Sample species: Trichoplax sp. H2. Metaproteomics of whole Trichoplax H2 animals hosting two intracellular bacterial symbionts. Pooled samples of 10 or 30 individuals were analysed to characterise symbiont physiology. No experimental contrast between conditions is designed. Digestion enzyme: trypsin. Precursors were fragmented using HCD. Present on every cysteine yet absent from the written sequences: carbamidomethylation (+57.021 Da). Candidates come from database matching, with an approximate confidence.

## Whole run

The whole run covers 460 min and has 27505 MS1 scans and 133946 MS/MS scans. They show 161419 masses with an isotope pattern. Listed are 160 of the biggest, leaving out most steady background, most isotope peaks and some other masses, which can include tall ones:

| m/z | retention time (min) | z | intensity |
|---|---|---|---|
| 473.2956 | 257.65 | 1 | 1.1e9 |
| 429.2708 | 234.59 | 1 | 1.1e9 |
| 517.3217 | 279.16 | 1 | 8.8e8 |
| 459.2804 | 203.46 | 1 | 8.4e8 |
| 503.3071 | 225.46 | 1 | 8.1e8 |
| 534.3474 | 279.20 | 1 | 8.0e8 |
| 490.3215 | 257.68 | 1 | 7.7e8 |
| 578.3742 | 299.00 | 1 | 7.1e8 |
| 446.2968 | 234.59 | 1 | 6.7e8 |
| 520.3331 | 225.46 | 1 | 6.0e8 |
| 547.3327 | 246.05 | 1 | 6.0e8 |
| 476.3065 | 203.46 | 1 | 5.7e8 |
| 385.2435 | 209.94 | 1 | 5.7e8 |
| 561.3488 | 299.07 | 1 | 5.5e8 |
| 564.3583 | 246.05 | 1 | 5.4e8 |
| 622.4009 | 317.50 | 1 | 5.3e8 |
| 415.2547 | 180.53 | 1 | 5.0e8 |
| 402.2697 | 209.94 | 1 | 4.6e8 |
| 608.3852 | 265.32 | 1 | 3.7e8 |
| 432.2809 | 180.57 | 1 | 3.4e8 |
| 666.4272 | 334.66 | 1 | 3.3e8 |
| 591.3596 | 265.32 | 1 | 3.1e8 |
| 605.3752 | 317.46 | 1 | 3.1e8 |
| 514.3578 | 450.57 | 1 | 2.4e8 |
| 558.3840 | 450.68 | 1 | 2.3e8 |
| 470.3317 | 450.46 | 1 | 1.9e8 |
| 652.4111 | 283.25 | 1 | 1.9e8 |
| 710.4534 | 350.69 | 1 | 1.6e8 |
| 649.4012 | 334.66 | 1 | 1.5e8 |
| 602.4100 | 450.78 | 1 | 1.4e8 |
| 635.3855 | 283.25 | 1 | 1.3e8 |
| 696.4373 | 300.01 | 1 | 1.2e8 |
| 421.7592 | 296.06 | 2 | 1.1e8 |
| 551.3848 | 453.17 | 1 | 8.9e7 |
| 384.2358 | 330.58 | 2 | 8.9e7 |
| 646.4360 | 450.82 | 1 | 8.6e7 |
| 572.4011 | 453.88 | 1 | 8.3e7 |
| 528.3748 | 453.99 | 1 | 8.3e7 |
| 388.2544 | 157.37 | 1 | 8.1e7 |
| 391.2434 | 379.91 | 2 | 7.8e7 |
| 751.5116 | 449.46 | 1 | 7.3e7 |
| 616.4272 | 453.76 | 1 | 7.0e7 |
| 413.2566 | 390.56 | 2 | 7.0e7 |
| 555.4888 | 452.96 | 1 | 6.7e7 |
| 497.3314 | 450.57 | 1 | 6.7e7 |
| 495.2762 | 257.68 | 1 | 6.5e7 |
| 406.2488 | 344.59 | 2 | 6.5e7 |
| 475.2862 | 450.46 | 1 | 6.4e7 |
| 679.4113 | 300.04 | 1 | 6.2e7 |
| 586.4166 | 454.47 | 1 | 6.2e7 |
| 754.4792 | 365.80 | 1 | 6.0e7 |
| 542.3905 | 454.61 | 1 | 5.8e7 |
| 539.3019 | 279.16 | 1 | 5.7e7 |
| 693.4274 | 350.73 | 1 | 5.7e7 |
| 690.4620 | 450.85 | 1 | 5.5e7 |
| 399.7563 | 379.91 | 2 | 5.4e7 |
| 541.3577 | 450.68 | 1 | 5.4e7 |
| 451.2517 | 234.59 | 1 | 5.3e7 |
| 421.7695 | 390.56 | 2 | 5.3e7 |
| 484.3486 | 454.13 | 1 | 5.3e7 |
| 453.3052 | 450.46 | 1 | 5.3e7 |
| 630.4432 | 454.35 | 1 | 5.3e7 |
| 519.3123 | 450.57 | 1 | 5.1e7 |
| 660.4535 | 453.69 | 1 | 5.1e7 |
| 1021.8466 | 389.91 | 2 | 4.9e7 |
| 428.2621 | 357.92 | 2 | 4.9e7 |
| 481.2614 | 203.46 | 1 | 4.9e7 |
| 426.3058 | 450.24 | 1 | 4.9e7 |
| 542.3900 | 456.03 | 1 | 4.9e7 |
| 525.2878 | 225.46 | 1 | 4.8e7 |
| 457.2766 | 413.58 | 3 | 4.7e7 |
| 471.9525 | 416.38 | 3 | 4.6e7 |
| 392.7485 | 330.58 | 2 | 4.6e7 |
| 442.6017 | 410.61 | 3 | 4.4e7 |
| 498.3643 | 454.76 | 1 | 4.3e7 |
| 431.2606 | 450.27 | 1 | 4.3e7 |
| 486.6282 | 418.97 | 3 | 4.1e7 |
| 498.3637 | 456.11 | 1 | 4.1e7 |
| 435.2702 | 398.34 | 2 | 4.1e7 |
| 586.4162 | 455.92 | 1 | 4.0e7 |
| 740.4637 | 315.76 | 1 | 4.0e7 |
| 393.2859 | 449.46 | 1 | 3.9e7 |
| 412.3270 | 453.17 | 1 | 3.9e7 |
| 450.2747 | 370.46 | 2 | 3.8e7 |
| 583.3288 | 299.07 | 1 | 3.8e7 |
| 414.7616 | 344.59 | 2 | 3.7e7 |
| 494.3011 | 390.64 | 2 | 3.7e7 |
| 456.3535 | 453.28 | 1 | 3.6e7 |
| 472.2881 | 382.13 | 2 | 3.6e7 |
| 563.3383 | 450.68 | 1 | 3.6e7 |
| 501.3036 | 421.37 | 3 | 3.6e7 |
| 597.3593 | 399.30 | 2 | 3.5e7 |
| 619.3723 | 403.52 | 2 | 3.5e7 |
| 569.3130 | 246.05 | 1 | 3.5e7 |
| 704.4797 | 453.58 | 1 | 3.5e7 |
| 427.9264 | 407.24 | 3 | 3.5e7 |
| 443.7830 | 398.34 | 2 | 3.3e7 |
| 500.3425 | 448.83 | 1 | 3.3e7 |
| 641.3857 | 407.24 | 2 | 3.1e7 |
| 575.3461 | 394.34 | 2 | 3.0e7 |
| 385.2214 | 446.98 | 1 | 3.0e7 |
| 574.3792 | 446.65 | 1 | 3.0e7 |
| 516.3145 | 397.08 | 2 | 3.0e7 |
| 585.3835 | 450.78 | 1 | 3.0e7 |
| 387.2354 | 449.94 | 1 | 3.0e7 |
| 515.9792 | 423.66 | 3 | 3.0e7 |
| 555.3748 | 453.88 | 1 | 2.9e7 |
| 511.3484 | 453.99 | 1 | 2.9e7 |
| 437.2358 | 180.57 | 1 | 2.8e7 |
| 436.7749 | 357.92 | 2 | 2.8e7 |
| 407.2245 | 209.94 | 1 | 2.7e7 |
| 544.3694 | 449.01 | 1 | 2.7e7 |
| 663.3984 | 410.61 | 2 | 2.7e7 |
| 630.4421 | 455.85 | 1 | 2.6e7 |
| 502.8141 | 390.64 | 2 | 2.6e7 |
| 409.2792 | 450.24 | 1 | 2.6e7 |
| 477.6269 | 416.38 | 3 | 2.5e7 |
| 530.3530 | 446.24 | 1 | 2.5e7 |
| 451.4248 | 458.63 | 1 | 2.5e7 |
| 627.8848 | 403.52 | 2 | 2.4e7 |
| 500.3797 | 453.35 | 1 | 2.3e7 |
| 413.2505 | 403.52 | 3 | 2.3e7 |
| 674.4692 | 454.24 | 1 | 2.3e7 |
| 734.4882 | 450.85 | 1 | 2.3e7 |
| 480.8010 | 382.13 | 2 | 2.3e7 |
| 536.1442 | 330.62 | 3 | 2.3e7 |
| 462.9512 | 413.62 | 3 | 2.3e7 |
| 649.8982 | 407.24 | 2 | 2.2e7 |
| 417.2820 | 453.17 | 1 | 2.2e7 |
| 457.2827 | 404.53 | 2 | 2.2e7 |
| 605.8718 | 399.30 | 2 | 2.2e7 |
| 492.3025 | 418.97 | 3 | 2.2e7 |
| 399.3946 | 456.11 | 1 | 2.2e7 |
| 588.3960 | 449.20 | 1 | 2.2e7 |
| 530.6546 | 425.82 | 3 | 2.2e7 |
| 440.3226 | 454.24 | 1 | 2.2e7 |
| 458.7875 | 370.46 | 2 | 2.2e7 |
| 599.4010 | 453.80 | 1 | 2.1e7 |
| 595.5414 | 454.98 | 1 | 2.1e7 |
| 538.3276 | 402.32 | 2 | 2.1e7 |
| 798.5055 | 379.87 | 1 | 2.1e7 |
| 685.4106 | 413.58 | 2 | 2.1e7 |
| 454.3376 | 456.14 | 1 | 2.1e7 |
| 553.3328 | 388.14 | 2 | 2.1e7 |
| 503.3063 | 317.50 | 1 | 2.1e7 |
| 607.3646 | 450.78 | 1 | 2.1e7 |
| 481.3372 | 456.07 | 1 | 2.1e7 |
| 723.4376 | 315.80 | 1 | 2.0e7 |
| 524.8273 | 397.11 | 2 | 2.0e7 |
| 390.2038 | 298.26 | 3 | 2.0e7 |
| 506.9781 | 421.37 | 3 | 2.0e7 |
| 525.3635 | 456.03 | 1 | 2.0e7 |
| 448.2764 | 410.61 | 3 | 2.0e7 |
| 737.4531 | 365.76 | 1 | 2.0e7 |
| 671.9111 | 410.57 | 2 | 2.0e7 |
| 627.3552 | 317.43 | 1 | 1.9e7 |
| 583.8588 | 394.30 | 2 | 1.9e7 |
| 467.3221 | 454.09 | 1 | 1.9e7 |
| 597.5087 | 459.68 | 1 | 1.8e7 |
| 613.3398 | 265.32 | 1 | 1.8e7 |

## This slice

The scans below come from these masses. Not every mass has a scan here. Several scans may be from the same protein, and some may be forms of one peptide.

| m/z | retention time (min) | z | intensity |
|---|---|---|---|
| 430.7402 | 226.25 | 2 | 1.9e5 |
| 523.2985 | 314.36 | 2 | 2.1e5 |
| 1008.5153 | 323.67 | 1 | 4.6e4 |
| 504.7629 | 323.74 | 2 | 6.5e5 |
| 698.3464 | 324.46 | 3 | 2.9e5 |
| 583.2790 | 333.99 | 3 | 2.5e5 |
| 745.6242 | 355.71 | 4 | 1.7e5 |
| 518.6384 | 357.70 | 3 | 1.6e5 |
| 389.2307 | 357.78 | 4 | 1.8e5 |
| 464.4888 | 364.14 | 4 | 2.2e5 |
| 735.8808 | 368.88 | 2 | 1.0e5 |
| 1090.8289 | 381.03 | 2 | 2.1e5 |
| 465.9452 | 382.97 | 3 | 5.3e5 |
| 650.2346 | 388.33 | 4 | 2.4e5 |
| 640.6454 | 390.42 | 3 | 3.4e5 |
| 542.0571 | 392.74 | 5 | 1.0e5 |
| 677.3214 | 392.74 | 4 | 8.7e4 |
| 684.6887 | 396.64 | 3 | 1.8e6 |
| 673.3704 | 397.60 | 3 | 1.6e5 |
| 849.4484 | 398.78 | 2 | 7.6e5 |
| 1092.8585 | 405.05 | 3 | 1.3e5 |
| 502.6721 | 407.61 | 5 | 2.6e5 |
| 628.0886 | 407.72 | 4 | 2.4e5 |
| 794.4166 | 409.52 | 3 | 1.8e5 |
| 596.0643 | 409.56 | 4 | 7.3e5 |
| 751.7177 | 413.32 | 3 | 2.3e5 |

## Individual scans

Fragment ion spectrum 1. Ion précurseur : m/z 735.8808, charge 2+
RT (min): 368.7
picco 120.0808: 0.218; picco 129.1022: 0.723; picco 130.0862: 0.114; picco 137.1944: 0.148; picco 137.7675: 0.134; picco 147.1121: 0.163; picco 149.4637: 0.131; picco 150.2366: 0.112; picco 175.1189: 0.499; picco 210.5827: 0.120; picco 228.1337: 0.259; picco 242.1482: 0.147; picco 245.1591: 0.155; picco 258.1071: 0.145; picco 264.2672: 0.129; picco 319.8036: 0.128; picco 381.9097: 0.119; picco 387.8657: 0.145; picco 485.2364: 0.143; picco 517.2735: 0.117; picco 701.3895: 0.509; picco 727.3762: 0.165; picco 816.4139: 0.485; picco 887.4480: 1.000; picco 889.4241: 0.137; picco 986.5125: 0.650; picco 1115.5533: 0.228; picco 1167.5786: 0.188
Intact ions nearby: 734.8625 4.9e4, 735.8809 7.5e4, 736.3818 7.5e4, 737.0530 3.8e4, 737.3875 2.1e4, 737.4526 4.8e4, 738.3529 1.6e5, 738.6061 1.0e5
Peptide: GGLQEVADALQVDR (confidence 0.99)
Source protein: poly(A)-specific ribonuclease (TRIADDRAFT_26102, B3RWN9, Trichoplax adhaerens)
Ions assigned: y1 at 175.1189 | b3 at 228.1337 | int. LQ at 242.1482 | int. QE at 258.1071 | b5 at 485.2364 | y4 at 517.2735 | y6 at 701.3895 | parent-NH3++ at 727.3762 | y7 at 816.4139 | y8 at 887.4480 | y9 at 986.5125 | y10 at 1115.5533

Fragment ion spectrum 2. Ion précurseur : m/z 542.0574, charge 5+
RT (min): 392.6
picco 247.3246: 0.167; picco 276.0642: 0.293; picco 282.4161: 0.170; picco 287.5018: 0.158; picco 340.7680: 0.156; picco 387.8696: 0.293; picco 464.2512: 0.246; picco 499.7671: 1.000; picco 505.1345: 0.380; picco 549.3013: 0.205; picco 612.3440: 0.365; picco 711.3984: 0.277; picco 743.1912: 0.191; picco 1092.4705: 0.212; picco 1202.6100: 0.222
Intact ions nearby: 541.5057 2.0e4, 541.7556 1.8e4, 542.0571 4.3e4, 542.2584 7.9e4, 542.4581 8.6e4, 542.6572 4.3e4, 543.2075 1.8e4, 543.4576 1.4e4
Peptide: CDNDITEKELEDFVASEVAEHKK (confidence 0.90)
Source protein: Luciferin 4-monooxygenase (TRIADDRAFT_1761, B3RXG5, Trichoplax adhaerens)
Ions assigned: b2 at 276.0642 | y8++ at 464.2512 | y9++ at 499.7671 | b4 at 505.1345 | y10++ at 549.3013 | y5 at 612.3440

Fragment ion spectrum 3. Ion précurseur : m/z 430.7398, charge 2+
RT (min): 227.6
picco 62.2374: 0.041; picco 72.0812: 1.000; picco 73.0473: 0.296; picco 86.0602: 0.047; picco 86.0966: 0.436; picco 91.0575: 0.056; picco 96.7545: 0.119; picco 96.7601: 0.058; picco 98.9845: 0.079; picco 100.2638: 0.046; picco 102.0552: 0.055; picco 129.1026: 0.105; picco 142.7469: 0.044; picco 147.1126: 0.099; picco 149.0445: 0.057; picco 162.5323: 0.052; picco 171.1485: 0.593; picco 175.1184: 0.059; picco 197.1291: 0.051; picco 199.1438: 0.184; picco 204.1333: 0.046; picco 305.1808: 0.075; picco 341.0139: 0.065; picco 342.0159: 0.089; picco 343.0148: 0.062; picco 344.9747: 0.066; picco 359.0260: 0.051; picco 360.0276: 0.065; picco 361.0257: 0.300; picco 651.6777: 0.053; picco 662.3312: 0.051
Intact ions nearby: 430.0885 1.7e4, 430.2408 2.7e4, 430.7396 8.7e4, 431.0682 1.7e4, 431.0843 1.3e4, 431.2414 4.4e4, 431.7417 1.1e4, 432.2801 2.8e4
Peptide: VVDIETGK (confidence 0.98)
Source protein: Luciferin 4-monooxygenase (TRIADDRAFT_56199, B3RXG4, Trichoplax adhaerens)
Ions assigned: immonium V at 72.0812 | immonium L/I at 86.0966 | immonium E at 102.0552 | y1-H2O at 129.1026 | y1 at 147.1126 | a2 at 171.1485 | b2 at 199.1438 | y2 at 204.1333 | y3 at 305.1808 | y6 at 662.3312

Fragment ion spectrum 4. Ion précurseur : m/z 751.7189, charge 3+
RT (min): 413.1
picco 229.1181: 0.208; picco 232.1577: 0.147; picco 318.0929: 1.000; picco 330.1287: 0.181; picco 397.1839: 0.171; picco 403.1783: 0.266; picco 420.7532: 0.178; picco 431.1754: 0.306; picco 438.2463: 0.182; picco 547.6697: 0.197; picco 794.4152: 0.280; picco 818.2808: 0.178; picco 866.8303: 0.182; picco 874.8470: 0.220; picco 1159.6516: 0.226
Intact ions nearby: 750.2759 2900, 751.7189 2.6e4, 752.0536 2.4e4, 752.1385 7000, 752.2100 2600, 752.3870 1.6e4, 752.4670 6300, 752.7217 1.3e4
Peptide: SDDLIAEEVIQFVAGEVGPHK (confidence 0.60)
Source protein: Luciferin 4-monooxygenase (TRIADDRAFT_56199, B3RXG4, Trichoplax adhaerens), if the peptide is right
Ions assigned: int. DL at 229.1181 | b3 at 318.0929 | int. AEE at 330.1287 | b4 at 431.1754 | y4 at 438.2463 | y8 at 794.4152

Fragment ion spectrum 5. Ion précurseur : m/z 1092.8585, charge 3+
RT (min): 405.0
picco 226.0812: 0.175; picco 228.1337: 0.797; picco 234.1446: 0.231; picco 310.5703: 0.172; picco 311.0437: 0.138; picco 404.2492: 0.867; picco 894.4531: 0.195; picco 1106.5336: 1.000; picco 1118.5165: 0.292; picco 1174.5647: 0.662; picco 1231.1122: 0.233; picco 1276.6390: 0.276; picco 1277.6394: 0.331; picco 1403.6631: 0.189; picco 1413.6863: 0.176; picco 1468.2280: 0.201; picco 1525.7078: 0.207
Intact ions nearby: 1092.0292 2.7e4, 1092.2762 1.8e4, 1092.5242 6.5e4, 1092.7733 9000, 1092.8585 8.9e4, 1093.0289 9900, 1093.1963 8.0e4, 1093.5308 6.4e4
Peptide: NLNEENTILEFSTEDLHGLPDDFLDGLSK with an M+1 precursor (confidence 0.85)
Source protein: Peptidase M3A/M3B catalytic domain-containing protein (TRIADDRAFT_22587, B3RQH1, Trichoplax adhaerens)
Ions assigned: b2 at 228.1337 | y2 at 234.1446 | y4 at 404.2492 | y8 at 894.4531 | y10 at 1106.5336 | y21++ at 1174.5647 | y22++ at 1231.1122 | y12 at 1276.6390 | y12 isotope at 1277.6394 | y13 at 1413.6863

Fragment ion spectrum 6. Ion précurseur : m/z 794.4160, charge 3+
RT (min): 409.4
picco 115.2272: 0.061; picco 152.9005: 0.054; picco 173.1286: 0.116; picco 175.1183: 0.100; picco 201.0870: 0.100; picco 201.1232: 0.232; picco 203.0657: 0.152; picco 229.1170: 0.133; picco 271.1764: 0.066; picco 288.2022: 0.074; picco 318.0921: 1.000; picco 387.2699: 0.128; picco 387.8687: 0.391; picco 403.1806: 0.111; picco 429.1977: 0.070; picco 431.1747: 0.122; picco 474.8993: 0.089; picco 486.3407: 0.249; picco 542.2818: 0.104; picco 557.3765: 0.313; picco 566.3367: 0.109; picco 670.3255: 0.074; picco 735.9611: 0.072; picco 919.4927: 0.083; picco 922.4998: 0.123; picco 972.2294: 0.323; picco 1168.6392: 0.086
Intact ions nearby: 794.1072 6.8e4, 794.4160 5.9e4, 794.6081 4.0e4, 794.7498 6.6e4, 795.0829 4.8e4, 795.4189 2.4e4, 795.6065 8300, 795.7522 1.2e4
Peptide: SDDLIAEEVIQFVAGEVGPHKK (confidence 0.90)
Source protein: Luciferin 4-monooxygenase (TRIADDRAFT_56199, B3RXG4, Trichoplax adhaerens)
Ions assigned: b2 at 203.0657 | b3 at 318.0921 | a4 at 403.1806 | int. AEEV at 429.1977 | b4 at 431.1747 | y5 at 566.3367 | y17++ at 919.4927 | y9 at 922.4998 | y11 at 1168.6392

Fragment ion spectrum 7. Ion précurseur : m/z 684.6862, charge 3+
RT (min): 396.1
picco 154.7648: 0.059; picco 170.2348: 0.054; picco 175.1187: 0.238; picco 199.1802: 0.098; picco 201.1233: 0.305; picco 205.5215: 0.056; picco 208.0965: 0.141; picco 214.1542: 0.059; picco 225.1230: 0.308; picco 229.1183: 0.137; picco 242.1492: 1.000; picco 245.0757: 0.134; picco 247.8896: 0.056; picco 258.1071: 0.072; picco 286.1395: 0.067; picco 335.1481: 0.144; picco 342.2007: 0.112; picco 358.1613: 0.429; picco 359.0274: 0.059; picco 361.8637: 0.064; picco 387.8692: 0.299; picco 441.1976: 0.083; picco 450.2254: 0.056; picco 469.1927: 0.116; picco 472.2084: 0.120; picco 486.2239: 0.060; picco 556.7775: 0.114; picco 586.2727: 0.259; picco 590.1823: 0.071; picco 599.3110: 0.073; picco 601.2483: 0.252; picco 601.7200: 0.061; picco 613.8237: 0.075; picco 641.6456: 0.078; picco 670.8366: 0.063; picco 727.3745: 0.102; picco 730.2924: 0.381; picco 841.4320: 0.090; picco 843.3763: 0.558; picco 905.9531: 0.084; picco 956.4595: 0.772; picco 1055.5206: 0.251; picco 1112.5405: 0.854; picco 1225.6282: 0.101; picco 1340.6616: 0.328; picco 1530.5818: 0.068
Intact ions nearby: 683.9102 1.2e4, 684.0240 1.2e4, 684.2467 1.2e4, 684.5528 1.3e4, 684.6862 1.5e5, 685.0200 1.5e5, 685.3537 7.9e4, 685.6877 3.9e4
Peptide: LQEDIIDIGVIIEEHCR (confidence 0.99)
Source protein: Dystrophin (TRIADDRAFT_30356, B3S724, Trichoplax adhaerens)
Ions assigned: y1 at 175.1187 | int. DI-CO at 201.1233 | a2 at 214.1542 | b2-NH3 at 225.1230 | int. DI at 229.1183 | b2 at 242.1492 | int. ED at 245.0757 | int. QE at 258.1071 | int. DIG at 286.1395 | y2 at 335.1481 | int. DII at 342.2007 | int. EDI at 358.1613 | b4-NH3 at 469.1927 | y3 at 472.2084 | b4 at 486.2239 | y9++ at 556.7775 | y4 at 601.2483 | y11++ at 670.8366 | y12++ at 727.3745 | y5 at 730.2924 | y14++ at 841.4320 | y6 at 843.3763 | y15++ at 905.9531 | y7 at 956.4595 | y8 at 1055.5206 | y9 at 1112.5405 | y10 at 1225.6282 | y11 at 1340.6616

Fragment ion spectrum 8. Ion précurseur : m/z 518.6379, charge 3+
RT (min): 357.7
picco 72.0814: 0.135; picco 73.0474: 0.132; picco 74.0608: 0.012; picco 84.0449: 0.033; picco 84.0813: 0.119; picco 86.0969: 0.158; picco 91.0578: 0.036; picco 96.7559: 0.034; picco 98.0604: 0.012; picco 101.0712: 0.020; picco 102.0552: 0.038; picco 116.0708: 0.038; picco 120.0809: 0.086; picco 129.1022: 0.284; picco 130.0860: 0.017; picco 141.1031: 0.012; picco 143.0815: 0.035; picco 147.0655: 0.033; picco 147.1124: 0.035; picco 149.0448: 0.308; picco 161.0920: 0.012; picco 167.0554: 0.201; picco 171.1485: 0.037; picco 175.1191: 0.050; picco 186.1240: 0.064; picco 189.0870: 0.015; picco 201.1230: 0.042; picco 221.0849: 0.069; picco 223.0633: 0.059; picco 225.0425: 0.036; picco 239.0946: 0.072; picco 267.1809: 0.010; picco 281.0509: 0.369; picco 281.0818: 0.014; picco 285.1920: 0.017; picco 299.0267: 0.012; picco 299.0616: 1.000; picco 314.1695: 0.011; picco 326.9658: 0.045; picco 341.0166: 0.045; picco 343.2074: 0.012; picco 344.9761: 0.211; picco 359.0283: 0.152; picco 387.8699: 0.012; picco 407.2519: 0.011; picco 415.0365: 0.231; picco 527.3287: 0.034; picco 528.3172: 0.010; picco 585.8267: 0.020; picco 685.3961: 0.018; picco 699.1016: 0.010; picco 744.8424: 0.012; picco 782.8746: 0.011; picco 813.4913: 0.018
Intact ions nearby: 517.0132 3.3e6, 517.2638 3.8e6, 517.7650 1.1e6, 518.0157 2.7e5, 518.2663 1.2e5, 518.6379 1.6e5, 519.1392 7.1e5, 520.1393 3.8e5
Peptide: GKVVDIETGKALPAR (confidence 0.90)
Source protein: Luciferin 4-monooxygenase (TRIADDRAFT_56199, B3RXG4, Trichoplax adhaerens)
Ions assigned: immonium V at 72.0814 | immonium T at 74.0608 | immonium E-H2O at 84.0449 | immonium K-NH3 at 84.0813 | immonium L/I at 86.0969 | immonium E at 102.0552 | y1 at 175.1191 | b2 at 186.1240 | b3-H2O at 267.1809 | b3 at 285.1920 | y3 at 343.2074 | y8++ at 407.2519 | y5 at 527.3287 | y10++ at 528.3172 | y11++ at 585.8267 | y8 at 813.4913

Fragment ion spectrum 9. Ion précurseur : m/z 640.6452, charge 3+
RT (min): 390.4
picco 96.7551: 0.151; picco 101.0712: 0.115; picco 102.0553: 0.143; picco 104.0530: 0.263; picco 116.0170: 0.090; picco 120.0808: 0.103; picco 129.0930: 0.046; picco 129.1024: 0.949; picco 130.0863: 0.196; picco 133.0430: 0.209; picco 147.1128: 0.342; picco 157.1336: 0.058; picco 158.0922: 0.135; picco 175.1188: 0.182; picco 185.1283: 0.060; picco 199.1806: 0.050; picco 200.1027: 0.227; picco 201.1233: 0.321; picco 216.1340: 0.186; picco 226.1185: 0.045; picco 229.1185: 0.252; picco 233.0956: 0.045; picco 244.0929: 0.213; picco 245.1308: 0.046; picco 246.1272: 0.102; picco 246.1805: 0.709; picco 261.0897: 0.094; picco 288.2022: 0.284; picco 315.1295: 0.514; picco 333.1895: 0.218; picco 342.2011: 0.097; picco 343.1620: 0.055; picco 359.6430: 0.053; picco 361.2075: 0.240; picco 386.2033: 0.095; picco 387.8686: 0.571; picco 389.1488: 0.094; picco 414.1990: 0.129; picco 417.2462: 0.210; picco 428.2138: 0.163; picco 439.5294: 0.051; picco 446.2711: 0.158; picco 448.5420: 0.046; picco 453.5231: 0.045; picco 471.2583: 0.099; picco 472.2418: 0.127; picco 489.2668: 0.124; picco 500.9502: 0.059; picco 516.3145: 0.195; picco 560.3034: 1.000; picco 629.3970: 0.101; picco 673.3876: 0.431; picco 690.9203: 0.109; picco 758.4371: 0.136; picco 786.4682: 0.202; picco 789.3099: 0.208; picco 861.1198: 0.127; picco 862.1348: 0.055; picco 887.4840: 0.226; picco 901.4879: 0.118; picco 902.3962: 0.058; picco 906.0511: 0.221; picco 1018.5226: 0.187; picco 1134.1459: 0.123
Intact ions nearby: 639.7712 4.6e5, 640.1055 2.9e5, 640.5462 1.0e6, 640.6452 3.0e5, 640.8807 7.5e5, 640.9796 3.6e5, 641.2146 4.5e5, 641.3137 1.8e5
Peptide: CKDENAAIMEELVELR (confidence 0.99)
Source protein: Peptidase M3A/M3B catalytic domain-containing protein (TRIADDRAFT_22587, B3RQH1, Trichoplax adhaerens)
Ions assigned: immonium E at 102.0553 | immonium M at 104.0530 | a1 at 133.0430 | y1-NH3 at 158.0922 | y1 at 175.1188 | y2 at 288.2022 | b6++ at 359.6430 | y3 at 417.2462 | y4 at 516.3145 | y5 at 629.3970 | y6 at 758.4371 | b7 at 789.3099 | y7 at 887.4840 | b8 at 902.3962 | y8 at 1018.5226

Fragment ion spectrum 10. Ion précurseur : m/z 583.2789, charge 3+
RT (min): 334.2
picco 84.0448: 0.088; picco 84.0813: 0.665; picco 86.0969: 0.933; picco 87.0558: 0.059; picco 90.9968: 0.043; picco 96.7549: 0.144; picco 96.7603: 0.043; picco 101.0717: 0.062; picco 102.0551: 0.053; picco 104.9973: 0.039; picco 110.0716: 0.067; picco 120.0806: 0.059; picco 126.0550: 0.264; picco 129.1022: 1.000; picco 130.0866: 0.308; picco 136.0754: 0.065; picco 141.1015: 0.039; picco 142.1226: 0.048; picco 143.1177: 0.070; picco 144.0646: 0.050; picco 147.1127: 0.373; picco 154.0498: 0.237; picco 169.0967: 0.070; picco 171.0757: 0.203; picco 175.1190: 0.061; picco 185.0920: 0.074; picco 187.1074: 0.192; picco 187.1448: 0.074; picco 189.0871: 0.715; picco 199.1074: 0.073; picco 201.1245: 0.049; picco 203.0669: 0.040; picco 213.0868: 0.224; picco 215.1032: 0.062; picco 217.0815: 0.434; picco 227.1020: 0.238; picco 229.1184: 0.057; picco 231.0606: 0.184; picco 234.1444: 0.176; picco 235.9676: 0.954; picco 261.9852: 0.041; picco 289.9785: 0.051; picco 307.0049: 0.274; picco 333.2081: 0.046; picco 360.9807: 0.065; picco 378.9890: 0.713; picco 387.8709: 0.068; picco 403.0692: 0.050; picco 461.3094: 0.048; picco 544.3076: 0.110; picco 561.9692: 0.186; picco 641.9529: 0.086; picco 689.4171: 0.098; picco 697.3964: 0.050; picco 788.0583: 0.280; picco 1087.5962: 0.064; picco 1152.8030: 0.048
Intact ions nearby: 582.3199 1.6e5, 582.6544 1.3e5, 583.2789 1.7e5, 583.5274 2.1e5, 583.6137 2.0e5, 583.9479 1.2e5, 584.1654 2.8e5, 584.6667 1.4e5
Peptide: SEDDVDPDSVIDKVSK (confidence 0.90)
Source protein: ADF-H domain-containing protein (TRIADDRAFT_31115, B3S8G4, Trichoplax adhaerens)
Ions assigned: immonium E-H2O at 84.0448 | immonium K-NH3 at 84.0813 | immonium L/I at 86.0969 | immonium E at 102.0551 | y1-H2O at 129.1022 | y1-NH3 at 130.0866 | y1 at 147.1127 | a2 at 189.0871 | b2 at 217.0815 | y2 at 234.1444 | y4 at 461.3094 | y10++ at 544.3076 | y6 at 689.4171 | y10 at 1087.5962

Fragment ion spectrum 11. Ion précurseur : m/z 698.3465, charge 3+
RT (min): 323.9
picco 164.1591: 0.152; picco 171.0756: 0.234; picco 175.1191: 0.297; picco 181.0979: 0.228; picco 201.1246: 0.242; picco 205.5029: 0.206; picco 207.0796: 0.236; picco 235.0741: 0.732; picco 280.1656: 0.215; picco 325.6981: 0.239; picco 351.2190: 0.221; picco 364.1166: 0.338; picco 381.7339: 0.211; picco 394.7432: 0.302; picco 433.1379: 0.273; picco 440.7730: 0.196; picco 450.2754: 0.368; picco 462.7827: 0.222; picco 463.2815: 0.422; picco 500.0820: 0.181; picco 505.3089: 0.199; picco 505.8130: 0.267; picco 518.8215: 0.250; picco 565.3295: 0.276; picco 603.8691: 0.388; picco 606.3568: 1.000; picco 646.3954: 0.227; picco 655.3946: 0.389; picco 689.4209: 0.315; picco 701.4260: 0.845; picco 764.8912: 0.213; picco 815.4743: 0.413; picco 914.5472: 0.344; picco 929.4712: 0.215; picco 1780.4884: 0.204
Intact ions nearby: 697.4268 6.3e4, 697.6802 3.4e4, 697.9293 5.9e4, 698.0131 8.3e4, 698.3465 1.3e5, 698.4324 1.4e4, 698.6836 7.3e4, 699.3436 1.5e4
Peptide: M[+15.9949]SESLDSDPTVVNPTKVTR with an M+1 precursor (confidence 0.90)
Source protein: Ras-related protein Rab-3 (TRIADDRAFT_29154, B3S4Y9, Trichoplax adhaerens)
Ions assigned: b2-CH4SO at 171.0756 | y1 at 175.1191 | int. SL at 201.1246 | a2 at 207.0796 | b2 at 235.0741 | y6++ at 351.2190 | b3 at 364.1166 | b4-H2O at 433.1379 | y11++ at 606.3568 | y6 at 701.4260 | y14++ at 764.8912 | y7 at 815.4743 | y8 at 914.5472 | y17++ at 929.4712

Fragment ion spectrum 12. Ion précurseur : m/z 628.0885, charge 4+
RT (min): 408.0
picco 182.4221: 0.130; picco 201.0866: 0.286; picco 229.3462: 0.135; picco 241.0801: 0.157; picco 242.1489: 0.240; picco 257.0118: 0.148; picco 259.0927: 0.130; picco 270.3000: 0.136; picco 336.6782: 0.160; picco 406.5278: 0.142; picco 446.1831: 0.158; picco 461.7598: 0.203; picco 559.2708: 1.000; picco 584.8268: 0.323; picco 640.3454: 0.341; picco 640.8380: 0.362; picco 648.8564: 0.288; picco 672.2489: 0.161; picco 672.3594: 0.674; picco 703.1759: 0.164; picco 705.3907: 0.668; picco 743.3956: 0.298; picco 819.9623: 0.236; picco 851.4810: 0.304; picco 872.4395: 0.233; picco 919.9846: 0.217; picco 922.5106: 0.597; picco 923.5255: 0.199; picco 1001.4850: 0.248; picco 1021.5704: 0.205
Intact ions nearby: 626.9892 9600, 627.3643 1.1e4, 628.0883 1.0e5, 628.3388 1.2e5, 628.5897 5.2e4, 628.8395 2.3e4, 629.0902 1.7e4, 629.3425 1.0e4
Against scan 6, the neutral mass is about 128.10 Da heavier. The peaks in common include scan 6's y9. Moved by the same mass: scan 6's b3 to 446.1831 (b4 here), b4 to 559.2708 (b5 here).
Peptide: KSDDLIAEEVIQFVAGEVGPHKK (confidence 0.99)
Source protein: Luciferin 4-monooxygenase (TRIADDRAFT_56199, B3RXG4, Trichoplax adhaerens)
Ions assigned: int. AE at 201.0866 | int. EE-H2O at 241.0801 | int. IQ at 242.1489 | int. EE at 259.0927 | b6++ at 336.6782 | b4 at 446.1831 | y9++ at 461.7598 | b5 at 559.2708 | y11++ at 584.8268 | y12-NH3++ at 640.3454 | y12++ at 648.8564 | b6 at 672.3594 | y13++ at 705.3907 | b7 at 743.3956 | y8 at 851.4810 | b8 at 872.4395 | y9 at 922.5106 | b9 at 1001.4850 | y10 at 1021.5704

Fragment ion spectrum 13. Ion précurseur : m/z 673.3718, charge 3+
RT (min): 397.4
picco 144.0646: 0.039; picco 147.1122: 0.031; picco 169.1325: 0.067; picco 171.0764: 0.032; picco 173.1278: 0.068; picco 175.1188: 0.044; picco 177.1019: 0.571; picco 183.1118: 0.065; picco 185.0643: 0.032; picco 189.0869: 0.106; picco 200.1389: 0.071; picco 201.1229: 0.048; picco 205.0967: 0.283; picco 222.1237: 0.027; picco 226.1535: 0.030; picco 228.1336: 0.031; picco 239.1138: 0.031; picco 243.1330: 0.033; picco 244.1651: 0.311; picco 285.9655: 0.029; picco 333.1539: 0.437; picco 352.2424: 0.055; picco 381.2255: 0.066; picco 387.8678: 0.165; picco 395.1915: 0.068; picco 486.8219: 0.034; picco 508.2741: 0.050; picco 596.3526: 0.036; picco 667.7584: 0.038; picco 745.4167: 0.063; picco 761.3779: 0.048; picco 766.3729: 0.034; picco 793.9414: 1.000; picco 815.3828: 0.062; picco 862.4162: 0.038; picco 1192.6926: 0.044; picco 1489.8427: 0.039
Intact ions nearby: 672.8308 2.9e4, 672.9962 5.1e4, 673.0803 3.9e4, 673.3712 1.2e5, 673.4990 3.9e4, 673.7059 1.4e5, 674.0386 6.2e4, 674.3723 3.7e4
Peptide: GFQVPPAELEELLLTHPK (confidence 0.90)
Source protein: Luciferin 4-monooxygenase (TRIADDRAFT_56199, B3RXG4, Trichoplax adhaerens)
Ions assigned: y1 at 147.1122 | a2 at 177.1019 | int. QV-CO at 200.1389 | b2 at 205.0967 | y2-H2O at 226.1535 | int. QV at 228.1336 | int. TH at 239.1138 | int. EL at 243.1330 | y2 at 244.1651 | b3 at 333.1539 | y3 at 381.2255 | int. PPAE at 395.1915 | int. PPAEL at 508.2741 | y13++ at 745.4167 | y14++ at 793.9414 | y10 at 1192.6926 | y13 at 1489.8427

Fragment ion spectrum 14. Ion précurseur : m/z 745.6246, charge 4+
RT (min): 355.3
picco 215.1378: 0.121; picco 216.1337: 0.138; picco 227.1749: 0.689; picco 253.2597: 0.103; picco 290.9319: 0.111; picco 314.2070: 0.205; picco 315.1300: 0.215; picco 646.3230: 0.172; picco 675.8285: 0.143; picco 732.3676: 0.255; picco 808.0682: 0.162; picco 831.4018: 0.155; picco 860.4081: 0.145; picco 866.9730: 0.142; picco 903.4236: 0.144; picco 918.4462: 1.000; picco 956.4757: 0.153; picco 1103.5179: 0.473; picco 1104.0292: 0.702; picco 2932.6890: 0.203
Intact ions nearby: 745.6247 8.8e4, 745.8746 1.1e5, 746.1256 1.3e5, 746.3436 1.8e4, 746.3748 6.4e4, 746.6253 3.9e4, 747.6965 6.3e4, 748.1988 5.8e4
Peptide: LISSSASKPSSDQEVITSTAESKAEEAAR (confidence 0.90)
Source protein: ADF-H domain-containing protein (TRIADDRAFT_31115, B3S8G4, Trichoplax adhaerens)
Ions assigned: int. IT at 215.1378 | int. SK at 216.1337 | b2 at 227.1749 | b3 at 314.2070 | y6 at 646.3230 | y13++ at 675.8285 | y14++ at 732.3676 | y24+++ at 831.4018 | y25+++ at 860.4081 | y27+++ at 918.4462 | b22++ at 1103.5179 | b22++ isotope at 1104.0292

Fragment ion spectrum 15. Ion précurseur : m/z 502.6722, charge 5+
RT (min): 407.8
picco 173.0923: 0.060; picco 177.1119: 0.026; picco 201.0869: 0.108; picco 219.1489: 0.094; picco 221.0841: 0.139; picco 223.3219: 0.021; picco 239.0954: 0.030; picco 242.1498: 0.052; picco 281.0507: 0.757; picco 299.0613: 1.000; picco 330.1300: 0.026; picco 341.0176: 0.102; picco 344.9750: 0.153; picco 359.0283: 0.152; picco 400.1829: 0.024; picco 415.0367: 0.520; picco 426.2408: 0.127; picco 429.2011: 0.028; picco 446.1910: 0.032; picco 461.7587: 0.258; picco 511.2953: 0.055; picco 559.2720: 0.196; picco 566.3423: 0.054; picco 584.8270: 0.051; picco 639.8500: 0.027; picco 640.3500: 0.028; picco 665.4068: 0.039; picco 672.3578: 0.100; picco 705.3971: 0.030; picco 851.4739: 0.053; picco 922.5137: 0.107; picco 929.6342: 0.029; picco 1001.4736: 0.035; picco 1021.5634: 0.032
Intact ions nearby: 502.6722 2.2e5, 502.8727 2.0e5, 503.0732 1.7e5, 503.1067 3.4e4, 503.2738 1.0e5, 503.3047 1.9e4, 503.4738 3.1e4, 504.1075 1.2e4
The same neutral mass as scan 12, in a different charge state and at about the same time. Shared peaks include scan 12's b6, b9, y8, y9, y9++, y10, y11++ and y13++.
Peptide: KSDDLIAEEVIQFVAGEVGPHKK (confidence 0.99)
Source protein: Luciferin 4-monooxygenase (TRIADDRAFT_56199, B3RXG4, Trichoplax adhaerens)
Ions assigned: int. AEE at 330.1300 | y8++ at 426.2408 | int. AEEV at 429.2011 | b4 at 446.1910 | y9++ at 461.7587 | y10++ at 511.2953 | b5 at 559.2720 | y5 at 566.3423 | y11++ at 584.8270 | y12-H2O++ at 639.8500 | y12-NH3++ at 640.3500 | y6 at 665.4068 | b6 at 672.3578 | y13++ at 705.3971 | y8 at 851.4739 | y9 at 922.5137 | b9 at 1001.4736 | y10 at 1021.5634

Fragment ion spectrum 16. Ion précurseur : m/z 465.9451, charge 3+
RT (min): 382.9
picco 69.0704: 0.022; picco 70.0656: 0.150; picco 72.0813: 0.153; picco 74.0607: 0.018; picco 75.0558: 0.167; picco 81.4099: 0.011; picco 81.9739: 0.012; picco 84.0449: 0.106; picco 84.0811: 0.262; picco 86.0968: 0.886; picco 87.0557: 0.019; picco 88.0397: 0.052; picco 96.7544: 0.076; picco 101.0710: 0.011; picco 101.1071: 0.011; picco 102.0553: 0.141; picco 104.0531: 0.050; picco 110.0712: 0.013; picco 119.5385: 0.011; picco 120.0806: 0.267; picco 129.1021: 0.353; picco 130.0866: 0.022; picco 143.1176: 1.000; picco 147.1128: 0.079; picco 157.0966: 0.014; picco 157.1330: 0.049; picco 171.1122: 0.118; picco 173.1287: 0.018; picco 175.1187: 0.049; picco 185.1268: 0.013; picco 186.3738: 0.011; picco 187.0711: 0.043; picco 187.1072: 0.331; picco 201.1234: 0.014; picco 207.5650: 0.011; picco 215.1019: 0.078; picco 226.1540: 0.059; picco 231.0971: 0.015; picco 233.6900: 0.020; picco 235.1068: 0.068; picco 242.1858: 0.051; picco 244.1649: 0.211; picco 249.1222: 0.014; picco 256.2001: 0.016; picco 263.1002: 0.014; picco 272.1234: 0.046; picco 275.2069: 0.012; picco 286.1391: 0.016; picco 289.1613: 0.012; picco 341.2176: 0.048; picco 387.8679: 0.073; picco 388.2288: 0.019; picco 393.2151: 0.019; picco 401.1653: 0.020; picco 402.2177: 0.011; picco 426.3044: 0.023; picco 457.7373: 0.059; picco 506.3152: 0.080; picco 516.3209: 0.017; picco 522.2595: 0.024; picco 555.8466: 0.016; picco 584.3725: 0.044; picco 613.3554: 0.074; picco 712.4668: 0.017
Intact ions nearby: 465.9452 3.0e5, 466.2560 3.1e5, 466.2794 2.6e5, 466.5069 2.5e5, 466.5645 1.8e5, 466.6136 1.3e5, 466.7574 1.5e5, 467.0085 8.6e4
Peptide: GIDVGELKLNLPK (confidence 0.99)
Source protein: dihydrolipoyl dehydrogenase (TRIADDRAFT_63944, B3RY02, Trichoplax adhaerens)
Ions assigned: immonium P at 70.0656 | immonium V at 72.0813 | y1++ at 74.0607 | immonium E-H2O at 84.0449 | immonium K-NH3 at 84.0811 | immonium L/I at 86.0968 | immonium N at 87.0557 | immonium D at 88.0397 | immonium K at 101.1071 | immonium E at 102.0553 | y1-H2O at 129.1021 | y1-NH3 at 130.0866 | a2 at 143.1176 | y1 at 147.1128 | int. VG at 157.0966 | b2 at 171.1122 | int. GE at 187.0711 | int. DV-CO at 187.1072 | int. DV at 215.1019 | y2-H2O at 226.1540 | int. LK at 242.1858 | y2 at 244.1649 | int. DVG at 272.1234 | b3 at 286.1391 | int. LNL at 341.2176 | int. DVGE at 401.1653 | y9++ at 506.3152 | y10++ at 555.8466 | y5 at 584.3725 | y11++ at 613.3554 | y6 at 712.4668

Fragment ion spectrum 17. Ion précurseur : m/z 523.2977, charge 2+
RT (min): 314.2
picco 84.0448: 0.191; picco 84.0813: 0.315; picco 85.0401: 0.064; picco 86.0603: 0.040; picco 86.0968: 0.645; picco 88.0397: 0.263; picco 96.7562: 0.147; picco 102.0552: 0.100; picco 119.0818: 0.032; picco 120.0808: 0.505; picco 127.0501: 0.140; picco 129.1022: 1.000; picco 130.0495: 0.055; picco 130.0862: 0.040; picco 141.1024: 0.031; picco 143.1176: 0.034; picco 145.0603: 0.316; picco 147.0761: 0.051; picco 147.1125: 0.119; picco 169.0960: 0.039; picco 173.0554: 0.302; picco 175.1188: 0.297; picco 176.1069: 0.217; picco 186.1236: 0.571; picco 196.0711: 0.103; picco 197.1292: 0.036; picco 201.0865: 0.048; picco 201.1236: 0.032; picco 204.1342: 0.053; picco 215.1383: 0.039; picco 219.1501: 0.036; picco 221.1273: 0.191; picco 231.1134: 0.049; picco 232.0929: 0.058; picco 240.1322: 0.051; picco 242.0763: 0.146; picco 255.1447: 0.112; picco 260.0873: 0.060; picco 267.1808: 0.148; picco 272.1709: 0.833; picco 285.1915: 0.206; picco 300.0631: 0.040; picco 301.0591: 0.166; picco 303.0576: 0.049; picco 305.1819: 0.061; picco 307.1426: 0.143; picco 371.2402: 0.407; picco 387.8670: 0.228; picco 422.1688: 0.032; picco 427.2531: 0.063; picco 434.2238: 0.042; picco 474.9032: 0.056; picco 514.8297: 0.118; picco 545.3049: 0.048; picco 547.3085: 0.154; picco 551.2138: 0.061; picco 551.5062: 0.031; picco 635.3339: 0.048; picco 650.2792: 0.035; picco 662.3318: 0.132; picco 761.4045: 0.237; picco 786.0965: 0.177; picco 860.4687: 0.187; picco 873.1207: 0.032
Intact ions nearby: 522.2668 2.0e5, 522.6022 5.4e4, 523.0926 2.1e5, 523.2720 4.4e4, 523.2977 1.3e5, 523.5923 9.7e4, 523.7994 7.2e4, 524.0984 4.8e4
Against scan 3, the neutral mass is about 185.12 Da heavier. Shared peaks include scan 3's y1, y2, y3 and y6.
Peptide: GKVVDIETGK (confidence 0.99)
Source protein: Luciferin 4-monooxygenase (TRIADDRAFT_56199, B3RXG4, Trichoplax adhaerens)
Ions assigned: immonium E-H2O at 84.0448 | immonium K-NH3 at 84.0813 | immonium L/I at 86.0968 | immonium D at 88.0397 | immonium E at 102.0552 | y1-H2O at 129.1022 | y1-NH3 at 130.0862 | y1 at 147.1125 | b2-NH3 at 169.0960 | b2 at 186.1236 | y2 at 204.1342 | b3-H2O at 267.1808 | b3 at 285.1915 | y3 at 305.1819 | int. VVDI at 427.2531 | y4 at 434.2238 | y5 at 547.3085 | y6 at 662.3318 | y7 at 761.4045 | y8 at 860.4687

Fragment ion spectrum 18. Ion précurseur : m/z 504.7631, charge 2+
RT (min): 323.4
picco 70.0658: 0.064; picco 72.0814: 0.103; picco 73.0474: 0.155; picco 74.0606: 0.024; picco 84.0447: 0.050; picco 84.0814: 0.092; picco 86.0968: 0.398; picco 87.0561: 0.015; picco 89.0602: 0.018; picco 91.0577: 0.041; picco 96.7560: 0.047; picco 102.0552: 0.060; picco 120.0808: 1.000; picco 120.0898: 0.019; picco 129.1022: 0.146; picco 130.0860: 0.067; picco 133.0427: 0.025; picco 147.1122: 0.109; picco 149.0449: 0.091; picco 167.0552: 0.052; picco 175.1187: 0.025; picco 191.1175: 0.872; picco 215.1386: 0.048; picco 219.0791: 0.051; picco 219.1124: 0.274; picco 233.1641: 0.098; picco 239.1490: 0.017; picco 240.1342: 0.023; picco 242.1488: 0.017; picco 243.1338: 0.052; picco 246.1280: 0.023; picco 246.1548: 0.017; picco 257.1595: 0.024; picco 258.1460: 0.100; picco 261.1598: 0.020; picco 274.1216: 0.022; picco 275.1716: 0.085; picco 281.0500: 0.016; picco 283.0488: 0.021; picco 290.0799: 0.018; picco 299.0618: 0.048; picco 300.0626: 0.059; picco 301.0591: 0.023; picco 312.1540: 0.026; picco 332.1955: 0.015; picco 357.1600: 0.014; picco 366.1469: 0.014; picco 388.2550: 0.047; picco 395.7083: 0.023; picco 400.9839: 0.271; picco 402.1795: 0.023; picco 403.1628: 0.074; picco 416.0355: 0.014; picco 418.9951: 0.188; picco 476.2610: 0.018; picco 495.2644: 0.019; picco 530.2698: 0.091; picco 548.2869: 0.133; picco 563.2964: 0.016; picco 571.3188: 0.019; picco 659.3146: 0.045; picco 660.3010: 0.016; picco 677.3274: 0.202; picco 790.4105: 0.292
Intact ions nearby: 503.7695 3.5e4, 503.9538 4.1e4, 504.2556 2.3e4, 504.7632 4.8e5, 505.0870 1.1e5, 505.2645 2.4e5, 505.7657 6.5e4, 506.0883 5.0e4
Peptide: AFLECIQK (confidence 0.99)
Source protein: Luciferin 4-monooxygenase (TRIADDRAFT_56199, B3RXG4, Trichoplax adhaerens)
Ions assigned: immonium E-H2O at 84.0447 | immonium K-NH3 at 84.0814 | immonium L/I at 86.0968 | immonium E at 102.0552 | immonium F at 120.0808 | y1-H2O at 129.1022 | y1-NH3 at 130.0860 | immonium C(cam) at 133.0427 | y1 at 147.1122 | a2 at 191.1175 | int. LE-CO at 215.1386 | b2 at 219.1124 | int. FL-CO at 233.1641 | int. IQ at 242.1488 | int. LE at 243.1338 | int. CI-CO at 246.1280 | y2-H2O at 257.1595 | y2-NH3 at 258.1460 | int. FL at 261.1598 | int. CI at 274.1216 | y2 at 275.1716 | int. EC at 290.0799 | b3 at 332.1955 | y3 at 388.2550 | y6++ at 395.7083 | int. CIQ at 402.1795 | int. LEC at 403.1628 | y4 at 548.2869 | y5-H2O at 659.3146 | y5-NH3 at 660.3010 | y5 at 677.3274 | y6 at 790.4105

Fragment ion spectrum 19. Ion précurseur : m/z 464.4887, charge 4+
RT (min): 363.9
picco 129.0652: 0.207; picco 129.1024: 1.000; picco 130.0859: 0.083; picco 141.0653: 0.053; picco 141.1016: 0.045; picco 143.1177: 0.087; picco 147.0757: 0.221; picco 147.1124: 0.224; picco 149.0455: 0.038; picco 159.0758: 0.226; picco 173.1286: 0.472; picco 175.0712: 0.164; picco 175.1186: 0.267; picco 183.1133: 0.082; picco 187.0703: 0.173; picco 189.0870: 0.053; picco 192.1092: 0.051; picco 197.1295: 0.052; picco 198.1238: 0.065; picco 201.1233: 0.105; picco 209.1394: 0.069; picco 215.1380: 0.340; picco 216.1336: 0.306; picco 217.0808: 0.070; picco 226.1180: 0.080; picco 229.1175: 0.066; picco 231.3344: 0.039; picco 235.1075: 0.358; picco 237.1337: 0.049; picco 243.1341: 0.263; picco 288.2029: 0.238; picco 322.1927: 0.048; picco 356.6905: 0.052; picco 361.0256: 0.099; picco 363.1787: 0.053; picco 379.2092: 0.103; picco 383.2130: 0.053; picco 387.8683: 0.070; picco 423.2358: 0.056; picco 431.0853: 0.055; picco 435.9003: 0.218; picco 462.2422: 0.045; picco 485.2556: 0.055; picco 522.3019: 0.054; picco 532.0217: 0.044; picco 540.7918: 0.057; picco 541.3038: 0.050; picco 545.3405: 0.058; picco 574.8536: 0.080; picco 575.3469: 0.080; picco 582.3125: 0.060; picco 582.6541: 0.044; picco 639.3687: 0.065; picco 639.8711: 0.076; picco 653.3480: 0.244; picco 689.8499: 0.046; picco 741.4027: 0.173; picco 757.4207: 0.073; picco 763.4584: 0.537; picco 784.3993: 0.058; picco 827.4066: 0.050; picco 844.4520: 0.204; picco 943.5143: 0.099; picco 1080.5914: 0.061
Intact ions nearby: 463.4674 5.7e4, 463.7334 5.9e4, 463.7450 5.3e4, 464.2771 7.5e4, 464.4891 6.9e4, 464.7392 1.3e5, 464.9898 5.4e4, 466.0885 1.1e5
Peptide: SSIDFPQHVSPDKEIR (confidence 0.99)
Source protein: Peptidase M3A/M3B catalytic domain-containing protein (TRIADDRAFT_22587, B3RQH1, Trichoplax adhaerens)
Ions assigned: a2 at 147.0757 | b2 at 175.0712 | y1 at 175.1186 | y2 at 288.2029 | int. PQH at 363.1787 | y6++ at 379.2092 | y11+++ at 435.9003 | int. PQHV at 462.2422 | y9++ at 540.7918 | y4 at 545.3405 | y11++ at 653.3480 | y6 at 757.4207 | y13++ at 784.3993 | y7 at 844.4520 | y8 at 943.5143

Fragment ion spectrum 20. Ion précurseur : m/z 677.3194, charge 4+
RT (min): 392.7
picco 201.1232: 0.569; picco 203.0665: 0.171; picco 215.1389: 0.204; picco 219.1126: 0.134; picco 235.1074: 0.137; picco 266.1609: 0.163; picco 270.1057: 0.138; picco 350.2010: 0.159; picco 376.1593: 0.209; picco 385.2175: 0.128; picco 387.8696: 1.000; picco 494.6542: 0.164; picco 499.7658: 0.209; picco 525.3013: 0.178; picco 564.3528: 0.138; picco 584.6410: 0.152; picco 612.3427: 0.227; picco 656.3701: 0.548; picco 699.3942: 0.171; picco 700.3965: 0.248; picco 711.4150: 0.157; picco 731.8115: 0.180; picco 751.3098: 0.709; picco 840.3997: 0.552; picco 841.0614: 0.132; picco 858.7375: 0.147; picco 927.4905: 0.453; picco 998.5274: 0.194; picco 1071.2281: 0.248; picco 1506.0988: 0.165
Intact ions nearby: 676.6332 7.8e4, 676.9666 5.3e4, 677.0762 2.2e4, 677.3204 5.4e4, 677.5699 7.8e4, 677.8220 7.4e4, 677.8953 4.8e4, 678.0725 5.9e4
Peptide: CDNDITEKELEDFVASEVAEHKK (confidence 0.60)
Source protein: Luciferin 4-monooxygenase (TRIADDRAFT_1761, B3RXG5, Trichoplax adhaerens), if the peptide is right
Ions assigned: y9++ at 499.7658 | y5 at 612.3427 | y6 at 711.4150 | b12++ at 731.8115 | y8 at 927.4905 | y9 at 998.5274

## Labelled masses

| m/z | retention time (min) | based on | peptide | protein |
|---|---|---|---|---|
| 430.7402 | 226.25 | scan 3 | VVDIETGK | Luciferin 4-monooxygenase (B3RXG4) |
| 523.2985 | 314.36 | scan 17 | GKVVDIETGK | Luciferin 4-monooxygenase (B3RXG4) |
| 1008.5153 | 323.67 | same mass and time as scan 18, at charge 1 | AFLECIQK | Luciferin 4-monooxygenase (B3RXG4) |
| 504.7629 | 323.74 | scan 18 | AFLECIQK | Luciferin 4-monooxygenase (B3RXG4) |
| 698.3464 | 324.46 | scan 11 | M[+15.9949]SESLDSDPTVVNPTKVTR with an M+1 precursor | Ras-related protein Rab-3 (B3S4Y9) |
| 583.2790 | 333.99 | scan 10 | SEDDVDPDSVIDKVSK | ADF-H domain-containing protein (B3S8G4) |
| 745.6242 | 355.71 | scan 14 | LISSSASKPSSDQEVITSTAESKAEEAAR | ADF-H domain-containing protein (B3S8G4) |
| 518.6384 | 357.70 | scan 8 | GKVVDIETGKALPAR | Luciferin 4-monooxygenase (B3RXG4) |
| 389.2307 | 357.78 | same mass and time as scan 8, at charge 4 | GKVVDIETGKALPAR | Luciferin 4-monooxygenase (B3RXG4) |
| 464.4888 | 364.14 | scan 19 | SSIDFPQHVSPDKEIR | Peptidase M3A/M3B catalytic domain-containing protein (B3RQH1) |
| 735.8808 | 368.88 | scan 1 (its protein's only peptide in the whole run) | GGLQEVADALQVDR | poly(A)-specific ribonuclease (B3RWN9) (rests on one peptide) |
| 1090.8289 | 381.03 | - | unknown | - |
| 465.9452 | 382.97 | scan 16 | GIDVGELKLNLPK | dihydrolipoyl dehydrogenase (B3RY02) |
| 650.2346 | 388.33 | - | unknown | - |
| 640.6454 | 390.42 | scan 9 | CKDENAAIMEELVELR | Peptidase M3A/M3B catalytic domain-containing protein (B3RQH1) |
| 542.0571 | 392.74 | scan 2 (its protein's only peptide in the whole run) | CDNDITEKELEDFVASEVAEHKK | Luciferin 4-monooxygenase (B3RXG5) (rests on one peptide) |
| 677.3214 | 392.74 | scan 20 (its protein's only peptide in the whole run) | CDNDITEKELEDFVASEVAEHKK (uncertain) | Luciferin 4-monooxygenase (B3RXG5), if the peptide is right (rests on one peptide) |
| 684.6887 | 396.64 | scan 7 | LQEDIIDIGVIIEEHCR | Dystrophin (B3S724) |
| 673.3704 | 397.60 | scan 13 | GFQVPPAELEELLLTHPK | Luciferin 4-monooxygenase (B3RXG4) |
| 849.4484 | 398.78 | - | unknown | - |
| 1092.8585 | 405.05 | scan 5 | NLNEENTILEFSTEDLHGLPDDFLDGLSK with an M+1 precursor | Peptidase M3A/M3B catalytic domain-containing protein (B3RQH1) |
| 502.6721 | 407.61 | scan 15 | KSDDLIAEEVIQFVAGEVGPHKK | Luciferin 4-monooxygenase (B3RXG4) |
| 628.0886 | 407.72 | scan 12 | KSDDLIAEEVIQFVAGEVGPHKK | Luciferin 4-monooxygenase (B3RXG4) |
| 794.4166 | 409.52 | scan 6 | SDDLIAEEVIQFVAGEVGPHKK | Luciferin 4-monooxygenase (B3RXG4) |
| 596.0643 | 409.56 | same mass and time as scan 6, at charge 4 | SDDLIAEEVIQFVAGEVGPHKK | Luciferin 4-monooxygenase (B3RXG4) |
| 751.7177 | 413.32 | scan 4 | SDDLIAEEVIQFVAGEVGPHK (uncertain) | Luciferin 4-monooxygenase (B3RXG4), if the peptide is right |

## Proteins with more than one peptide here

- Scans 3, 6, 8, 12, 13, 15, 17 and 18: 7 peptides of Luciferin 4-monooxygenase (TRIADDRAFT_56199, B3RXG4, Trichoplax adhaerens). These scans cover residues 222-229, 320-334, 395-412 and 437-459 of its 499 residues. Scan 4 may belong here too.
- Scans 5, 9 and 19: 3 peptides of Peptidase M3A/M3B catalytic domain-containing protein (TRIADDRAFT_22587, B3RQH1, Trichoplax adhaerens). These scans cover residues 66-81, 166-194 and 233-248 of its 664 residues.
- Scans 10 and 14: 2 peptides of ADF-H domain-containing protein (TRIADDRAFT_31115, B3S8G4, Trichoplax adhaerens). These scans cover residues 119-134 and 260-288 of its 469 residues.